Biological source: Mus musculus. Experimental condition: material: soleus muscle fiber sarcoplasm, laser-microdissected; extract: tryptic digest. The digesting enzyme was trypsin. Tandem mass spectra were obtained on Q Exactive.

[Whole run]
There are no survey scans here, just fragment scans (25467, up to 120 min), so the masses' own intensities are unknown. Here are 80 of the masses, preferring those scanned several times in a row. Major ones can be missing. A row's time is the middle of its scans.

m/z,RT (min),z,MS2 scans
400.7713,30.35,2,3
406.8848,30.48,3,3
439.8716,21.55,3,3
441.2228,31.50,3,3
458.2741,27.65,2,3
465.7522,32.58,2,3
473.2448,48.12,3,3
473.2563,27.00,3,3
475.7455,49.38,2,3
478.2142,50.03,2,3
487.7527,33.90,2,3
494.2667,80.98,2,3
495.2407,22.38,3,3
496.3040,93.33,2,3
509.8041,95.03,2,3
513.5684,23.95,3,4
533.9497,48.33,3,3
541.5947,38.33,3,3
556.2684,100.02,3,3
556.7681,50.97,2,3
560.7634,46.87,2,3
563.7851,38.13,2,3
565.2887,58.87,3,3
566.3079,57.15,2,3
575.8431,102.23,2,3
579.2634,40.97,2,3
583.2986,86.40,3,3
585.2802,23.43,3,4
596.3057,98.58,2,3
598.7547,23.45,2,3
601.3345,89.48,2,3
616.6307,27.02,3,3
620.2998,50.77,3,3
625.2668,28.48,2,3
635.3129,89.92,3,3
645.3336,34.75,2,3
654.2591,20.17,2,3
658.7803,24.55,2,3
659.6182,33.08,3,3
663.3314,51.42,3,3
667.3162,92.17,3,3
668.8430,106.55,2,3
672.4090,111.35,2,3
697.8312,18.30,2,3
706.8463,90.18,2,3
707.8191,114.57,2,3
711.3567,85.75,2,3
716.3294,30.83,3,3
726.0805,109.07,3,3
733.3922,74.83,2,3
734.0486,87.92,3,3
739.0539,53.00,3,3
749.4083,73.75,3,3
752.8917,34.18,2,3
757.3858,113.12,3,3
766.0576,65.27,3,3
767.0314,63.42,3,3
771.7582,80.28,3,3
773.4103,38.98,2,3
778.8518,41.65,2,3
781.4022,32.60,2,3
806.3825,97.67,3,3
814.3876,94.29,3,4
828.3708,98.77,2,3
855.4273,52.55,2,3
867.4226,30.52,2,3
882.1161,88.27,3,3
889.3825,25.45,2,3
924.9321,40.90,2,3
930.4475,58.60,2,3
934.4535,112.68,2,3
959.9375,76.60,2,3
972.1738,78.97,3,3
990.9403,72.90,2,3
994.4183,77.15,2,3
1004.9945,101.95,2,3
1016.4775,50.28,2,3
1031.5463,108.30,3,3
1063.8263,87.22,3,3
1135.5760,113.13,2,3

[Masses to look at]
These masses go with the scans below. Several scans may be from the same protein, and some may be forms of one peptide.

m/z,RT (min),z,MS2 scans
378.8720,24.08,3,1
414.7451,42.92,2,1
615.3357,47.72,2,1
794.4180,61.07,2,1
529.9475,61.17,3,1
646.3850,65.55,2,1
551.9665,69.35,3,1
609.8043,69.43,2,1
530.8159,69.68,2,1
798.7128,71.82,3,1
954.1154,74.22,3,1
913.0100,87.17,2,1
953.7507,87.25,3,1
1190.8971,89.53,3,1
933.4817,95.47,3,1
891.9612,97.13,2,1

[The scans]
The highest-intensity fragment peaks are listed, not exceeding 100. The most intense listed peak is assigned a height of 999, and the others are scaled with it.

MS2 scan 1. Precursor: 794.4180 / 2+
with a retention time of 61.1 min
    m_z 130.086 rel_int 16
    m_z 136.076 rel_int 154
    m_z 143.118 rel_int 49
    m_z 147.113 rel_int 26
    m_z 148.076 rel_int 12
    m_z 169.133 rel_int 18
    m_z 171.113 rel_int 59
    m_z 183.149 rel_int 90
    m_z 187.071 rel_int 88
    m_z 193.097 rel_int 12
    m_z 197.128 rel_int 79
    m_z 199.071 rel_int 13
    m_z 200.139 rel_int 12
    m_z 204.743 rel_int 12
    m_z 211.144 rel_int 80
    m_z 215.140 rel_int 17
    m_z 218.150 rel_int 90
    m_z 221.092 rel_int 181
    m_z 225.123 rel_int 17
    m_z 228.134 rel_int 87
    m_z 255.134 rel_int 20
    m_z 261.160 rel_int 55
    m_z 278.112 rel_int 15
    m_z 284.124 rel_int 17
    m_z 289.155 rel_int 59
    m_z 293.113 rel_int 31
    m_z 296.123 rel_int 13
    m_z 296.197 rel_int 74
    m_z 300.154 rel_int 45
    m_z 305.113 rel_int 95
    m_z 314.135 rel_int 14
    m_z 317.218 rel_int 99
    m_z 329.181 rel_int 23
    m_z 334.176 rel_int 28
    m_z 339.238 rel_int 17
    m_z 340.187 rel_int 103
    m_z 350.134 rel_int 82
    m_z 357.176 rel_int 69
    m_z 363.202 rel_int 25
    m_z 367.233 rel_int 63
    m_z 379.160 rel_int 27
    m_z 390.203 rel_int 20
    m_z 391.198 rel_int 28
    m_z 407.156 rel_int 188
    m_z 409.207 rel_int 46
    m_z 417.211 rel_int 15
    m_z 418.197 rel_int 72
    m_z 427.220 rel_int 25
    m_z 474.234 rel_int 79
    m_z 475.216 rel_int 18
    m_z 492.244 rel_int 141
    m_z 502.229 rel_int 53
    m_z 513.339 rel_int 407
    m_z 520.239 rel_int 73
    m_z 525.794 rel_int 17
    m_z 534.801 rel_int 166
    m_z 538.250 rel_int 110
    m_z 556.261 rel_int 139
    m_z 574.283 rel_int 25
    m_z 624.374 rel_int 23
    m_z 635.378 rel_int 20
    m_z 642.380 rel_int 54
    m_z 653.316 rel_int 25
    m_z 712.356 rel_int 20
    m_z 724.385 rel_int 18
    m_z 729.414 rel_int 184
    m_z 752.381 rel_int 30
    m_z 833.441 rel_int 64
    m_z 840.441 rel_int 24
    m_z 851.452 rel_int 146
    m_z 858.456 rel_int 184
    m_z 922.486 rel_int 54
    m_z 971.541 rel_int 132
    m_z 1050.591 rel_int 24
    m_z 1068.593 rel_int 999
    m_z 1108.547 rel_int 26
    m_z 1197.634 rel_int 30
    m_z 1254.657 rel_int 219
Peak labels:
130.086 → y1-NH3
136.076 → imm(Y)
143.118 → internal GI-CO
147.113 → y1
169.133 → internal PV-CO
171.113 → internal GI
183.149 → internal PL-CO
187.071 → internal GE
193.097 → a2
197.128 → internal PV
200.139 → y2-H2O
211.144 → internal PL
218.150 → y2
221.092 → b2
228.134 → internal GIG
284.124 → internal GEP
296.123 → internal SEP-H2O
296.197 → internal PVV
300.154 → internal IGE
314.135 → internal SEP
317.218 → y3
334.176 → b3
340.187 → internal EPL
357.176 → internal GIGE
363.202 → a4
367.233 → internal PVVA
391.198 → b4
427.220 → internal PLES
492.244 → a5
502.229 → b5-H2O
513.339 → y5
520.239 → b5
525.794 → y10-H2O 2+
534.801 → y10 2+
556.261 → internal PLESE
624.374 → y6-H2O
642.380 → y6
653.316 → internal PLESEP
729.414 → y7
840.441 → y8-H2O
858.456 → y8
971.541 → y9
1050.591 → y10-H2O
1068.593 → y10
1197.634 → y11
1254.657 → y12
Putative peptide: YGIGEPLESEPVVAK
Match confidence: 99%
Other contenders: -

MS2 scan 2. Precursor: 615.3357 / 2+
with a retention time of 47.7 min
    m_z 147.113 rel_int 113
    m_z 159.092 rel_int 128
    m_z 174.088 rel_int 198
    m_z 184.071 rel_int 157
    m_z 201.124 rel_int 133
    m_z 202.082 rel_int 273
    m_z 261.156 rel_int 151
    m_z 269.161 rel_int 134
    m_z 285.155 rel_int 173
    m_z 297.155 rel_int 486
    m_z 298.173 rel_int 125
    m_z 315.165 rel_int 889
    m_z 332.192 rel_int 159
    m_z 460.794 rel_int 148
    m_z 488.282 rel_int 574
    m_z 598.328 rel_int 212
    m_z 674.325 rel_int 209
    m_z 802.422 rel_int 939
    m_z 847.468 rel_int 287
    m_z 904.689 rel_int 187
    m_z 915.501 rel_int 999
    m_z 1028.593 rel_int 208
Peak labels:
147.113 → y1
159.092 → imm(W)
174.088 → a2
184.071 → b2-H2O
201.124 → internal SI
202.082 → b2
261.156 → y2
285.155 → internal QK[+27.9949]
297.155 → b3-H2O
315.165 → b3
332.192 → y3
488.282 → y4
802.422 → y6
915.501 → y7
1028.593 → y8
Putative peptide: NSILWQK[+27.9949]ANK
Match confidence: 90%
Other contenders: -

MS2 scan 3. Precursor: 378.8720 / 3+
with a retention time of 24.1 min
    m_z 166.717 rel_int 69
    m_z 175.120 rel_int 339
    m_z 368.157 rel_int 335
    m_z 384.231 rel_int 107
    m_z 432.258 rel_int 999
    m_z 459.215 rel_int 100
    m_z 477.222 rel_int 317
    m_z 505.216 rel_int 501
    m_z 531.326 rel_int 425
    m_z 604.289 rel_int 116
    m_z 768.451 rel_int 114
Peak labels:
175.120 → y1
368.157 → b3
384.231 → y7 2+
432.258 → y4
477.222 → a4
505.216 → b4
531.326 → y5
604.289 → b5
Putative peptide: [+27.9949]-TTHHVVSGLR
Match confidence: 85%
Other contenders: something else (confidence 15%)

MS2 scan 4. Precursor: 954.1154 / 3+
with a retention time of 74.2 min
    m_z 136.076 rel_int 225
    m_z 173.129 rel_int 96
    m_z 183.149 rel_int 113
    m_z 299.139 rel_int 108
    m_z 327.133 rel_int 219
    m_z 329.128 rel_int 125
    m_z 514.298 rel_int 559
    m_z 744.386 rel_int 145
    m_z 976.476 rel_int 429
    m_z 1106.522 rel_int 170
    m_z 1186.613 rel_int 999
Peak labels:
136.076 → imm(Y)
299.139 → a2
327.133 → b2
514.298 → y5
744.386 → y7
976.476 → y9
1186.613 → y11
Putative peptide: YYFQVSAVNC[+57.0215]AGQGEPITMTEPAQAK
Match confidence: 60%
Other contenders: something else (confidence 40%)

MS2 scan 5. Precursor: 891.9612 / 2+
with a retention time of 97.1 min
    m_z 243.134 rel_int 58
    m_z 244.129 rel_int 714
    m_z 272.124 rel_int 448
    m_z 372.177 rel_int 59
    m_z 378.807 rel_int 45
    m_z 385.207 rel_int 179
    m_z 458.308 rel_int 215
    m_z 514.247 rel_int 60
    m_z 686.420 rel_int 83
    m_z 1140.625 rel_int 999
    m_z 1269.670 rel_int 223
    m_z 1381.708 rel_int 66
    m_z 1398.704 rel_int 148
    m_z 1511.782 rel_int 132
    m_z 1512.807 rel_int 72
Peak labels:
243.134 → internal LE
244.129 → a2
272.124 → b2
372.177 → internal LEE
385.207 → b3
458.308 → y4
514.247 → b4
686.420 → y6
1140.625 → y10
1269.670 → y11
1398.704 → y12
1511.782 → y13
Putative peptide: [+57.0215]-DVLEEPEIDLDVALR
Match confidence: 40%
Other contenders: something else (confidence 60%)

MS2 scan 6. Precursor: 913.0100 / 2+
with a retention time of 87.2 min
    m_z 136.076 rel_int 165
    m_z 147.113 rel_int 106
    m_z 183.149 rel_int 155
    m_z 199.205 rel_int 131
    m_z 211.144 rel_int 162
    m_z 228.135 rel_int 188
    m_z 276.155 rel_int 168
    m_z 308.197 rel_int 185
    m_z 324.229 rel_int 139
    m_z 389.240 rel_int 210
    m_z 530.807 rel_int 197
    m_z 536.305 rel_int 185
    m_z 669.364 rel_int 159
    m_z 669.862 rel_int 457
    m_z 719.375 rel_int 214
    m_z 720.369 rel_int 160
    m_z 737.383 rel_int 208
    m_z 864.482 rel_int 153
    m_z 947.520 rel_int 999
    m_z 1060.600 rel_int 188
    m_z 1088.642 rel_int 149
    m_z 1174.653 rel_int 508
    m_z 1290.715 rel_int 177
Peak labels:
136.076 → imm(Y)
147.113 → y1
183.149 → internal PL-CO
211.144 → internal PL
228.135 → internal IN
276.155 → y2
308.197 → b3
324.229 → internal PLI
389.240 → y3
536.305 → b5
719.375 → b8-H2O
737.383 → b8
864.482 → y16 2+
947.520 → b10
1060.600 → b11
1088.642 → y9
1174.653 → b12
Putative peptide: PPLIDGGSPIINYVIEK
Match confidence: 99%
Other contenders: -

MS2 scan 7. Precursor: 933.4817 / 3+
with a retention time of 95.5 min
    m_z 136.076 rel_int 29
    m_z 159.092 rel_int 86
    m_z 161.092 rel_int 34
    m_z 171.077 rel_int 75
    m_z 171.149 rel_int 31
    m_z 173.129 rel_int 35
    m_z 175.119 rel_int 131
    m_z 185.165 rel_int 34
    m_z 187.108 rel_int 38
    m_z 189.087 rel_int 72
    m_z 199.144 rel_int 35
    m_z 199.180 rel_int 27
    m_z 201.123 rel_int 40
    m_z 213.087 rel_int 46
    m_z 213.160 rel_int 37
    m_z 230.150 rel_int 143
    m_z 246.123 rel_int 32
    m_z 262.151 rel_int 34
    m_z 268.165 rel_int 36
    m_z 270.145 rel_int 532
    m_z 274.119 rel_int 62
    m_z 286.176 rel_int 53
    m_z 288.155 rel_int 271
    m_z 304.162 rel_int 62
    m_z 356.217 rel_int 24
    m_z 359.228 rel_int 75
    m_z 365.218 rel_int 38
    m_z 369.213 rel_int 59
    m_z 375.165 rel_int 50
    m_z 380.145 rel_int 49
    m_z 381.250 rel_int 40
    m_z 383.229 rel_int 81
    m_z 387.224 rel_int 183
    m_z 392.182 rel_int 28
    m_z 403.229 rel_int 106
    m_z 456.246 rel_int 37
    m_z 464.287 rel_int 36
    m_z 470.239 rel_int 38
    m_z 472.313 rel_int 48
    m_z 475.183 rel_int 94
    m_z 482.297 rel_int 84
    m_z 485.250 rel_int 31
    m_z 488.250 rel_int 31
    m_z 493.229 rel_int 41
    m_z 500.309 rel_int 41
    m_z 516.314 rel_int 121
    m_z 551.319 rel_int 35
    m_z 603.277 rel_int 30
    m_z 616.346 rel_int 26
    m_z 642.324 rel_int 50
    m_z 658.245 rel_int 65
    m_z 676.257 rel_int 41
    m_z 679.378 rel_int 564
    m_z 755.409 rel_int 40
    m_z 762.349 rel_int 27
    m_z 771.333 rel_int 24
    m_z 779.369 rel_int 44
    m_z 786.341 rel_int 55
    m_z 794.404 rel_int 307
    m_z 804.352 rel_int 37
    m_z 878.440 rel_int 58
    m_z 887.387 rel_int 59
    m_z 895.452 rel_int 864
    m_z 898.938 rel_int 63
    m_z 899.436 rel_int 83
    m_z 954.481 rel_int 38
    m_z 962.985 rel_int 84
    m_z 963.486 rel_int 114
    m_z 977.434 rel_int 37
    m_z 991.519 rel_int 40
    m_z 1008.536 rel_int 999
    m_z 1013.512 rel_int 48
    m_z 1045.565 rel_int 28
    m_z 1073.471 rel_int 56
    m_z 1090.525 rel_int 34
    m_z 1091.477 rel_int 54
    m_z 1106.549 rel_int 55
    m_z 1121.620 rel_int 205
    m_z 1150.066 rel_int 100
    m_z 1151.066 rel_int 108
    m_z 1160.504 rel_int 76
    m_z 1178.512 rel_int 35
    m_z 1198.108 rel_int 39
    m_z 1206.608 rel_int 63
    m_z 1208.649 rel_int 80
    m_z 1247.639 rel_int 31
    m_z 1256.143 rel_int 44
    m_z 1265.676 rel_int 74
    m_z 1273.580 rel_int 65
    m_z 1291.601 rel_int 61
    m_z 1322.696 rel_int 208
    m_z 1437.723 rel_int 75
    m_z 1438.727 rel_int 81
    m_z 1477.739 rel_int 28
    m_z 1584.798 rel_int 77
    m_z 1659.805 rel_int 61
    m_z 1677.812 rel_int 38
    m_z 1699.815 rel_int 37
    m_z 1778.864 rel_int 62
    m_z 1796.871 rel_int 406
Peak labels:
136.076 → imm(Y)
159.092 → imm(W)
161.092 → a2
171.077 → b2-H2O
171.149 → internal VV-CO
173.129 → internal LS-CO
175.119 → y1
185.165 → internal VL-CO
187.108 → internal SV
189.087 → b2
199.144 → internal VV
201.123 → internal LS
213.087 → internal PD
213.160 → internal VL
230.150 → internal TK
246.123 → internal SW-CO
268.165 → internal SVV-H2O
270.145 → b3-H2O
274.119 → internal SW
286.176 → internal SVV
288.155 → b3
304.162 → y2
359.228 → a4
369.213 → b4-H2O
375.165 → internal SWT
380.145 → internal TDY
387.224 → b4
392.182 → internal DYL
403.229 → y3
472.313 → a5
475.183 → internal PDFD
482.297 → b5-H2O
488.250 → internal LSWT
493.229 → internal ITDY
500.309 → b5
516.314 → y4
679.378 → y5
755.409 → b7-H2O
794.404 → y6
895.452 → y7
898.938 → y16 2+
899.436 → y16 2+ 13C
954.481 → y17-NH3 2+
962.985 → y17 2+
963.486 → y17 2+ 13C
1008.536 → y8
1013.512 → y18 2+
1106.549 → y19 2+
1121.620 → y9
1150.066 → y20 2+
1206.608 → y21 2+
1208.649 → y10
1256.143 → y22 2+
1265.676 → y11
1322.696 → y12
1437.723 → y13
1438.727 → y13 13C
1584.798 → y14
1659.805 → b16-H2O
1677.812 → b16
1699.815 → y15
1778.864 → y16-H2O
1796.871 → y16
Putative peptide: TSVVLSWTKPDFDGGSIITDYLVER
Match confidence: 99%
Other contenders: -

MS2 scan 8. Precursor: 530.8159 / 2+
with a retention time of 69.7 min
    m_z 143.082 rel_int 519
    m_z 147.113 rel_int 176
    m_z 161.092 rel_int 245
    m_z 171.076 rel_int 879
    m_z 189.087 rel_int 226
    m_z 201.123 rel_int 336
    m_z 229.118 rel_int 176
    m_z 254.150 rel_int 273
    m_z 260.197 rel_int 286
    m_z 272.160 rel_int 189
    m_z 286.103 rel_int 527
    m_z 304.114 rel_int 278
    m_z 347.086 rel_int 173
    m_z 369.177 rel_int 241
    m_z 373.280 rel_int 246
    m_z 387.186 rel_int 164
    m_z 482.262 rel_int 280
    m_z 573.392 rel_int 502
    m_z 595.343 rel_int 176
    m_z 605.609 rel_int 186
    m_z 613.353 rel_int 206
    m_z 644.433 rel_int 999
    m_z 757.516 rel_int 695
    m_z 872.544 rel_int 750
Peak labels:
147.113 → y1
161.092 → a2
171.076 → b2-H2O
189.087 → b2
201.123 → internal SI
229.118 → internal DL
254.150 → internal LAS-H2O
260.197 → y2
272.160 → internal LAS
286.103 → b3-H2O
304.114 → b3
373.280 → y3
387.186 → internal DLAS
573.392 → y5
644.433 → y6
757.516 → y7
872.544 → y8
Putative peptide: STDLASILIK
Match confidence: 99%
Other contenders: -

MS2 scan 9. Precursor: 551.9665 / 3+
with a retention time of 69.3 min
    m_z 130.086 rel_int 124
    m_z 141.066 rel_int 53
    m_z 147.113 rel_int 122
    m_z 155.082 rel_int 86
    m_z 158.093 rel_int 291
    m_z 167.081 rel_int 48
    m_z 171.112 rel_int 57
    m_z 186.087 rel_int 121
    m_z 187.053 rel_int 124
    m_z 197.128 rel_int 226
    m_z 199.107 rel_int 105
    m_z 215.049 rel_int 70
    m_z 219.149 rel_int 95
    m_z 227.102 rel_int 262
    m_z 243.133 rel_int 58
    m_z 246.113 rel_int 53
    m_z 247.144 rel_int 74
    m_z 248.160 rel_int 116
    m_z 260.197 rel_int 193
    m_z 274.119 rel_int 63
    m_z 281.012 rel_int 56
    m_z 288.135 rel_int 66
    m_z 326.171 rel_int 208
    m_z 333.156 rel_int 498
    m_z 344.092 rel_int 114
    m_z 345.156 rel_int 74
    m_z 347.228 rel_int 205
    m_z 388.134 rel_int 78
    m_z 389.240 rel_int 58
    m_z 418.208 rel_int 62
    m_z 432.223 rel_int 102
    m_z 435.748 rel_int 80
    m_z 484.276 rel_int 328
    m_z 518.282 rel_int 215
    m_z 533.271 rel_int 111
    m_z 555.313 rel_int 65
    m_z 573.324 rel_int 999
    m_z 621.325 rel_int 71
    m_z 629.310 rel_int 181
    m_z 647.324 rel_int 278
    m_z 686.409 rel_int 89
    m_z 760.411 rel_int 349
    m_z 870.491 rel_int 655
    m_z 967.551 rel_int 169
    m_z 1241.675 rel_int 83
Peak labels:
130.086 → y1-NH3
147.113 → y1
155.082 → internal PG
158.093 → a2
171.112 → internal TP-CO
186.087 → b2
199.107 → internal TP
219.149 → internal FV-CO
227.102 → internal PE
247.144 → internal FV
248.160 → y2
326.171 → internal PEV
333.156 → b3
347.228 → y3
432.223 → b4
435.748 → y8 2+
484.276 → y9 2+
533.271 → b5
555.313 → y5-H2O
573.324 → y5
621.325 → internal PPSIPE
686.409 → y6
870.491 → y8
967.551 → y9
Putative peptide: NAFVTPGPPSIPEVTK
Match confidence: 99%
Other contenders: -

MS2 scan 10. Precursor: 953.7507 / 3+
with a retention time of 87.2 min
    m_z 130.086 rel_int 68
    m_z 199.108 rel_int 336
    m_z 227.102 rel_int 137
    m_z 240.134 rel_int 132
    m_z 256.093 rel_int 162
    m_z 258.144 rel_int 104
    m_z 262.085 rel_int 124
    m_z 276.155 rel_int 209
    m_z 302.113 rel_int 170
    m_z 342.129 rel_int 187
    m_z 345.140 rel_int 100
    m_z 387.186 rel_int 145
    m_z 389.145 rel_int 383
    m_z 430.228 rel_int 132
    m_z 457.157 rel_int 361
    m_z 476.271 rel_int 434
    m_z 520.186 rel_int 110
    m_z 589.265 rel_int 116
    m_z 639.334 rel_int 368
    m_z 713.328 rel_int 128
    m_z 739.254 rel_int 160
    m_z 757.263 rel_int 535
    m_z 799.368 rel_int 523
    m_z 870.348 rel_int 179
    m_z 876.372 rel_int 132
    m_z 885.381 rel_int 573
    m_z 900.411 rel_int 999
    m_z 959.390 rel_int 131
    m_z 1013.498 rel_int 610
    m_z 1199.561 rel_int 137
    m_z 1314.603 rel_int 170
Peak labels:
130.086 → y1-NH3
199.108 → internal PE-CO
227.102 → internal PE
256.093 → b3-H2O
258.144 → y2-H2O
262.085 → internal TC[+57.0215]
276.155 → y2
302.113 → internal WD
342.129 → internal PED
345.140 → b4
387.186 → internal DSAI
389.145 → internal SWD
457.157 → internal PEDD
476.271 → y4
520.186 → internal MSWD
589.265 → b6
639.334 → y5
799.368 → y6
876.372 → y16-H2O 2+
885.381 → y16 2+
900.411 → y7
959.390 → b9-H2O
1013.498 → y8
1199.561 → y10
Putative peptide: ADSAIMSWDIPEDDGGGEITC[+57.0215]YSIEK
Match confidence: 90%
Other contenders: -

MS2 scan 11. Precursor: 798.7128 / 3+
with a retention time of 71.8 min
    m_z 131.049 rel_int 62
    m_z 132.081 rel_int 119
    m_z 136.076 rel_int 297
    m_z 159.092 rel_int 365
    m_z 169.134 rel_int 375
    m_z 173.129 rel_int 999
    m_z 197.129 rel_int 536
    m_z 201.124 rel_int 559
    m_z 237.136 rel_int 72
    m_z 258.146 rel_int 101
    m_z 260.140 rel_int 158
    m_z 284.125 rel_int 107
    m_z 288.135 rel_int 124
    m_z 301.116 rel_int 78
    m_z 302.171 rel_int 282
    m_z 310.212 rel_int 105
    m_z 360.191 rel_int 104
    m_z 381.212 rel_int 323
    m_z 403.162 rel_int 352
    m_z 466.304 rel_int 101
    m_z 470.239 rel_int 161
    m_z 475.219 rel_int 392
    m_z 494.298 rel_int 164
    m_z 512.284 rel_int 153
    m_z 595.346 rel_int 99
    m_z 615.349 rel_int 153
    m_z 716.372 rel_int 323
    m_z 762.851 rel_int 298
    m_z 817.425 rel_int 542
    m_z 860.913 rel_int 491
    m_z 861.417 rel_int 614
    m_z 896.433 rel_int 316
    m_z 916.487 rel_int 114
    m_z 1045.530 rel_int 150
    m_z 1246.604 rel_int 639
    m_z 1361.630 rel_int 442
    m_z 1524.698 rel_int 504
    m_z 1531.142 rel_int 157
Peak labels:
136.076 → imm(Y)
159.092 → imm(W)
169.134 → internal PV-CO
173.129 → a2
197.129 → internal PV
201.124 → b2
237.136 → internal HV
258.146 → y2-H2O
260.140 → internal TW-CO
284.125 → internal DAP
288.135 → internal TW
302.171 → b3
360.191 → internal PVY
403.162 → internal TWD
470.239 → b4-H2O
475.219 → internal PVYD
512.284 → y4
716.372 → y6
762.851 → y14 2+
817.425 → y7
860.913 → y16 2+
861.417 → y16 2+ 13C
896.433 → y17 2+
916.487 → y8
1045.530 → y9
1246.604 → y12
1361.630 → y13
1524.698 → y14
Putative peptide: SLTWDAPVYDGGSEVTGFHVEK
Match confidence: 99%
Other contenders: -

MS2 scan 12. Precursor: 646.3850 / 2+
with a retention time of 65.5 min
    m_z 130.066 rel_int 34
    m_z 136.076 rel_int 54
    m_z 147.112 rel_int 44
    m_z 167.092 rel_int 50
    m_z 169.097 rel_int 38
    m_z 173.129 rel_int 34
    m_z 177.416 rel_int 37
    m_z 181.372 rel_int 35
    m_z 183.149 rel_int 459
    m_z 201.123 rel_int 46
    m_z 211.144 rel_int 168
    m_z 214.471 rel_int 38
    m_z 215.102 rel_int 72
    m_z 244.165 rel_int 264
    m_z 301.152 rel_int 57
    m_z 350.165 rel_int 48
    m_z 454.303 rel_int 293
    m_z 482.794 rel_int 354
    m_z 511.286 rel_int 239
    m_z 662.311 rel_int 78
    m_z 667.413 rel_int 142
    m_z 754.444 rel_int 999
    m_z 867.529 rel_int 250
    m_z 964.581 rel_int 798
Peak labels:
147.112 → y1
173.129 → internal IS-CO
183.149 → internal IP-CO
201.123 → internal IS
211.144 → internal IP
215.102 → b2
244.165 → y2
301.152 → internal SGK[+27.9949]
454.303 → y4
482.794 → y9 2+
511.286 → internal PISGK[+27.9949]
667.413 → y6
754.444 → y7
867.529 → y8
964.581 → y9
Putative peptide: VDIPISGK[+27.9949]PLPK
Match confidence: 90%
Other contenders: -

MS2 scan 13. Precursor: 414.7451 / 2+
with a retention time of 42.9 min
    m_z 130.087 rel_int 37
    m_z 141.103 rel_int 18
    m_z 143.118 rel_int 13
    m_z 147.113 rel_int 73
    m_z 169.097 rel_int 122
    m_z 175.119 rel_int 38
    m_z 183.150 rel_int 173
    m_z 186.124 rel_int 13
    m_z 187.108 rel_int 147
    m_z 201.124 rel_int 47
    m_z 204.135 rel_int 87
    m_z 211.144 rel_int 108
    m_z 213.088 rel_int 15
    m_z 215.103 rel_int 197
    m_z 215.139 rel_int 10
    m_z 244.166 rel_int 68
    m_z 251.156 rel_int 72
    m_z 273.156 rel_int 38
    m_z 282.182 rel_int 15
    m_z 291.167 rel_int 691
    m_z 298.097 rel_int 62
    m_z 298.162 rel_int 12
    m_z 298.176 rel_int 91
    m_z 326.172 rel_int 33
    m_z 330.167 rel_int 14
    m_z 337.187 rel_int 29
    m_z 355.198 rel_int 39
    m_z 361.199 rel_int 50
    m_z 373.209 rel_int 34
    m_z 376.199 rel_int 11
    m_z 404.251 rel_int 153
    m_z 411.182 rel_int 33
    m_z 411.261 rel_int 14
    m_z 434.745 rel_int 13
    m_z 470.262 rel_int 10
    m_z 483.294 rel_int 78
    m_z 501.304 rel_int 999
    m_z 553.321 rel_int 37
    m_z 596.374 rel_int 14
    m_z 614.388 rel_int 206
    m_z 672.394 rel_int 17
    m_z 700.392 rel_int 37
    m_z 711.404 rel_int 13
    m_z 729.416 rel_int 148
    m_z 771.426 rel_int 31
Relative to scan 12, the neutral mass is about 463.28 Da lighter. The peaks in common include that scan's b2 and y1. Moved by the same mass, divided by the ion's charge: that scan's y6 to 204.135 (y2 here), y7 to 291.167 (y3 here), y8 to 404.251 (y4 here), y9 to 501.304 (y5 here), y9 2+ to 251.156 (y5 2+ here).
Peak labels:
130.087 → y1-NH3
147.113 → y1
183.150 → internal IP-CO
186.124 → y2-H2O
187.108 → a2
201.124 → internal IS
204.135 → y2
211.144 → internal IP
215.103 → b2
251.156 → y5 2+
273.156 → y3-H2O
291.167 → y3
298.176 → internal PIS
326.172 → internal DIP
355.198 → internal PISG
404.251 → y4
411.261 → internal IPIS
483.294 → y5-H2O
501.304 → y5
596.374 → y6-H2O
614.388 → y6
711.404 → y7-H2O
729.416 → y7
Putative peptide: VDIPISGK
Match confidence: 99%
Other contenders: -

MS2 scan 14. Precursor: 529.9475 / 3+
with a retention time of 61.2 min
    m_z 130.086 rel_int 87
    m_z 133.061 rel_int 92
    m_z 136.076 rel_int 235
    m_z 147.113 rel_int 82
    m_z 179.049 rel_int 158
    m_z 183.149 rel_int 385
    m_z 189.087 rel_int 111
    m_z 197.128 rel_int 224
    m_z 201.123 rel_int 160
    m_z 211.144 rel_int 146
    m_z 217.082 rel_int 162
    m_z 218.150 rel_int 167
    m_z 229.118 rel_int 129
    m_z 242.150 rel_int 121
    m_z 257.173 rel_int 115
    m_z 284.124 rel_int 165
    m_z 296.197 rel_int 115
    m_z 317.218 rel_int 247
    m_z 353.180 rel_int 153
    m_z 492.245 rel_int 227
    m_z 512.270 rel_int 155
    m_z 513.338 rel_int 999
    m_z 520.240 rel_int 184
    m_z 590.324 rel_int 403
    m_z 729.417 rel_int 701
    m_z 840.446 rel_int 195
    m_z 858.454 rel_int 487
Same neutral mass as scan 1, at another charge and at about the same time. Shared peaks include that scan's b5, y1, y2, y3, y5, y7 and y8.
Peak labels:
130.086 → y1-NH3
136.076 → imm(Y)
147.113 → y1
183.149 → internal PL-CO
189.087 → internal ES-CO
197.128 → internal PV
201.123 → y2-NH3
211.144 → internal PL
217.082 → internal ES
218.150 → y2
257.173 → y5 2+
284.124 → internal GEP
296.197 → internal PVV
317.218 → y3
492.245 → a5
513.338 → y5
520.240 → b5
729.417 → y7
840.446 → y8-H2O
858.454 → y8
Putative peptide: YGIGEPLESEPVVAK
Match confidence: 99%
Other contenders: -

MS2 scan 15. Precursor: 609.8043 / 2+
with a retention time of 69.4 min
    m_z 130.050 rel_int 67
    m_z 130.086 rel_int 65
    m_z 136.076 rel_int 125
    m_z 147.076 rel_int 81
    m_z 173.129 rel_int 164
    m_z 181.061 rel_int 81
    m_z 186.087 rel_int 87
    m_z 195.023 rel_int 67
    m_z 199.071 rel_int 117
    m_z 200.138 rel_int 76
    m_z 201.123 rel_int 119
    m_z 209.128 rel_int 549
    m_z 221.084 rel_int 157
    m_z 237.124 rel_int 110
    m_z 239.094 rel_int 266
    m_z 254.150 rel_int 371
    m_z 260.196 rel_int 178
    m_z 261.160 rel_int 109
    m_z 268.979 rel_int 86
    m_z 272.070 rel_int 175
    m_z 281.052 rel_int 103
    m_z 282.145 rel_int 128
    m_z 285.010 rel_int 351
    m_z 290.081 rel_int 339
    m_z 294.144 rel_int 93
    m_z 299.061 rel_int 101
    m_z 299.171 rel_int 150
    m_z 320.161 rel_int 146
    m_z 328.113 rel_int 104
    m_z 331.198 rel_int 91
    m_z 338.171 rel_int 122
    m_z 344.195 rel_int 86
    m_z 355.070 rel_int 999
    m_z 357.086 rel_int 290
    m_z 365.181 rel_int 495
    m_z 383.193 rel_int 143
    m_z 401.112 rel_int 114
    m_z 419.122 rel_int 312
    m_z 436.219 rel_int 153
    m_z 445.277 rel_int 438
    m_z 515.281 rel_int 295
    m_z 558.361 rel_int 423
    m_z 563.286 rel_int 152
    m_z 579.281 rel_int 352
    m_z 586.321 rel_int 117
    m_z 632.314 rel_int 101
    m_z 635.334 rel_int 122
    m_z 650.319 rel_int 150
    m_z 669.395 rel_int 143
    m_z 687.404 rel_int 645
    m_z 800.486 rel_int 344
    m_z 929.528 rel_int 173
Peak labels:
130.050 → b1
130.086 → y1-NH3
260.196 → y2
272.070 → b2-H2O
290.081 → b2
299.171 → internal IGQ
401.112 → b3-H2O
419.122 → b3
445.277 → y4
558.361 → y5
669.395 → y6-H2O
687.404 → y6
800.486 → y7
929.528 → y8
Putative peptide: [+27.9949]-TC[+57.0215]EIEIGQLK
Match confidence: 85%
Other contenders: something else (confidence 15%)

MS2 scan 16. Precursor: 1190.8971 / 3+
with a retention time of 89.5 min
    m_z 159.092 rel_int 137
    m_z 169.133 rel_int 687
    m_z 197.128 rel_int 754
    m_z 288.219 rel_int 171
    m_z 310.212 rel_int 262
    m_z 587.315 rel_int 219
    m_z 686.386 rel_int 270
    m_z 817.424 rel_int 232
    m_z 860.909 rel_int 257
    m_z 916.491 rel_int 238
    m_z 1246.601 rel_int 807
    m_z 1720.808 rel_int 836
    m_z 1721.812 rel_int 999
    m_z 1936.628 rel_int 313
Relative to scan 11, this peptide measures about 1176.55 Da heavier. Recurring here: that scan's y7, y8, y12 and y16 2+.
Peak labels:
159.092 → imm(W)
169.133 → a2
197.128 → b2
310.212 → b3
587.315 → b5
686.386 → b6
817.424 → y7
860.909 → y16 2+
916.491 → y8
1246.601 → y12
1720.808 → y16
1721.812 → y16 13C
Putative peptide: PVIYNVTSDGMSLTWDAPVYDGGSEVTGFHVEK
Match confidence: 90%
Other contenders: -

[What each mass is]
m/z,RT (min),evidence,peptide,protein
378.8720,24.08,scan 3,[+27.9949]-TTHHVVSGLR,Ttn
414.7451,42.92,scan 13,VDIPISGK,Ttn
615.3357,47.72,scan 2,NSILWQK[+27.9949]ANK,Ttn
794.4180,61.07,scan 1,YGIGEPLESEPVVAK,Ttn
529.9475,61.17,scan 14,YGIGEPLESEPVVAK,Ttn
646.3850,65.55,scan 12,VDIPISGK[+27.9949]PLPK,Ttn
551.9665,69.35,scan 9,NAFVTPGPPSIPEVTK,Ttn
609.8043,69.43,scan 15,[+27.9949]-TC[+57.0215]EIEIGQLK,Ttn
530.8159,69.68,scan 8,STDLASILIK,Ttn
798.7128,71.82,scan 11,SLTWDAPVYDGGSEVTGFHVEK,Ttn
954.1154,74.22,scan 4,YYFQVSAVNC[+57.0215]AGQGEPITMTEPAQAK (uncertain),"Ttn, if the peptide is right"
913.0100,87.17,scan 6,PPLIDGGSPIINYVIEK,Ttn
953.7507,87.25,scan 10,ADSAIMSWDIPEDDGGGEITC[+57.0215]YSIEK,Ttn
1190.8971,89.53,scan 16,PVIYNVTSDGMSLTWDAPVYDGGSEVTGFHVEK,Ttn
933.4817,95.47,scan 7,TSVVLSWTKPDFDGGSIITDYLVER,Ttn
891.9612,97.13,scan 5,[+57.0215]-DVLEEPEIDLDVALR (only a guess),"Ttn, if the peptide is right"

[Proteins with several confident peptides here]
- Scans 1, 2, 3, 6, 7, 8, 9, 10, 11, 12, 13, 14, 15 and 16: 13 peptides of Titin (Ttn, A2ASS6). These scans cover residues 28218-28227, 28285-28296, 28501-28510, 28713-28722, 28835-28865, 29177-29193, 29266-29290, 29306-29315, 29460-29485 and 29552-29584 of its 35213 residues. Scans 4 and 5 may belong here too.